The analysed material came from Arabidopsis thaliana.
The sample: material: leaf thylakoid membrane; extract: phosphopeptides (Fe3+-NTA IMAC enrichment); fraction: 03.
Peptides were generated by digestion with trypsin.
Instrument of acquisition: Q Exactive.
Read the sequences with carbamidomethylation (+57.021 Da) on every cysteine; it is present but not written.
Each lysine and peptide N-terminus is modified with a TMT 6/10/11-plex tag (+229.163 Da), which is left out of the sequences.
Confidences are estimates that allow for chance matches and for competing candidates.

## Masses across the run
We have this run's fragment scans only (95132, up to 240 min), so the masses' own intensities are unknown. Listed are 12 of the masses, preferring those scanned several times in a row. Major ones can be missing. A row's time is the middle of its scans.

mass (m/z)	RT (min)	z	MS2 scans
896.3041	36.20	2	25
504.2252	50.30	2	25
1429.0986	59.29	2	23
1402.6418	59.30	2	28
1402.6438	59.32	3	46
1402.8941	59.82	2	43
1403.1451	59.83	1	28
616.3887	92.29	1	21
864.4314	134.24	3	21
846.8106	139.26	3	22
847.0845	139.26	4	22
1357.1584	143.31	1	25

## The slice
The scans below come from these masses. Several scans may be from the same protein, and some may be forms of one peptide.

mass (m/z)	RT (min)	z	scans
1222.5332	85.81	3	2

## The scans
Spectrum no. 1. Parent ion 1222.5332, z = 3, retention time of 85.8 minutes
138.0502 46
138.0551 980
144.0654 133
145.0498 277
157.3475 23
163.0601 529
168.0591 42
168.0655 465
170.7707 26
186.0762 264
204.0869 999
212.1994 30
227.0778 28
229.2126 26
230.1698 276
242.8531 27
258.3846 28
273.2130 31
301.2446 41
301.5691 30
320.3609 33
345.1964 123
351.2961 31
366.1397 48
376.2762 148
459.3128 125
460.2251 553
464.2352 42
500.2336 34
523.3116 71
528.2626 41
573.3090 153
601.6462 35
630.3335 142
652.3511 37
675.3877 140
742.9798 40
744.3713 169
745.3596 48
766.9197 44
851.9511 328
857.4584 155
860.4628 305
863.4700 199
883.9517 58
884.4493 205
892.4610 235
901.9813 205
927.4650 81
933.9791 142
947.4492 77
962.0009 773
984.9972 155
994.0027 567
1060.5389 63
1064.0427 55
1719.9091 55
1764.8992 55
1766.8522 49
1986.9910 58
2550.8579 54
Assignments:
376.2762	y1
523.3116	y2
652.3511	y3
927.4650	y6
464.2352	y6++
345.1964	b1
460.2251	b2
573.3090	b3
630.3335	b4
744.3713	b5
857.4584	b6
459.3128	y2-CH4SO
675.3877	y4-CH4SO
863.4700	y6-CH4SO
138.0551	HexNAc fragment
144.0654	HexNAc fragment
168.0655	HexNAc-2H2O
186.0762	HexNAc-H2O
204.0869	HexNAc
366.1397	HexHexNAc
892.4610	Y0++
994.0027	Y1++
1986.9910	Y1
230.1698	intact tag
Likeliest peptide: DDIGNISTSEM[+15.9949]K plus an N-glycan near 1882 Da; its composition is open
Confidence: fairly confident

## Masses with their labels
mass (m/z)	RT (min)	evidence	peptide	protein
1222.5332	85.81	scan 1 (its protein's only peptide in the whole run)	DDIGNISTSEM[+15.9949]K, glycosylated (about 1882 Da of glycan, composition uncertain)	OST1A (rests on one peptide)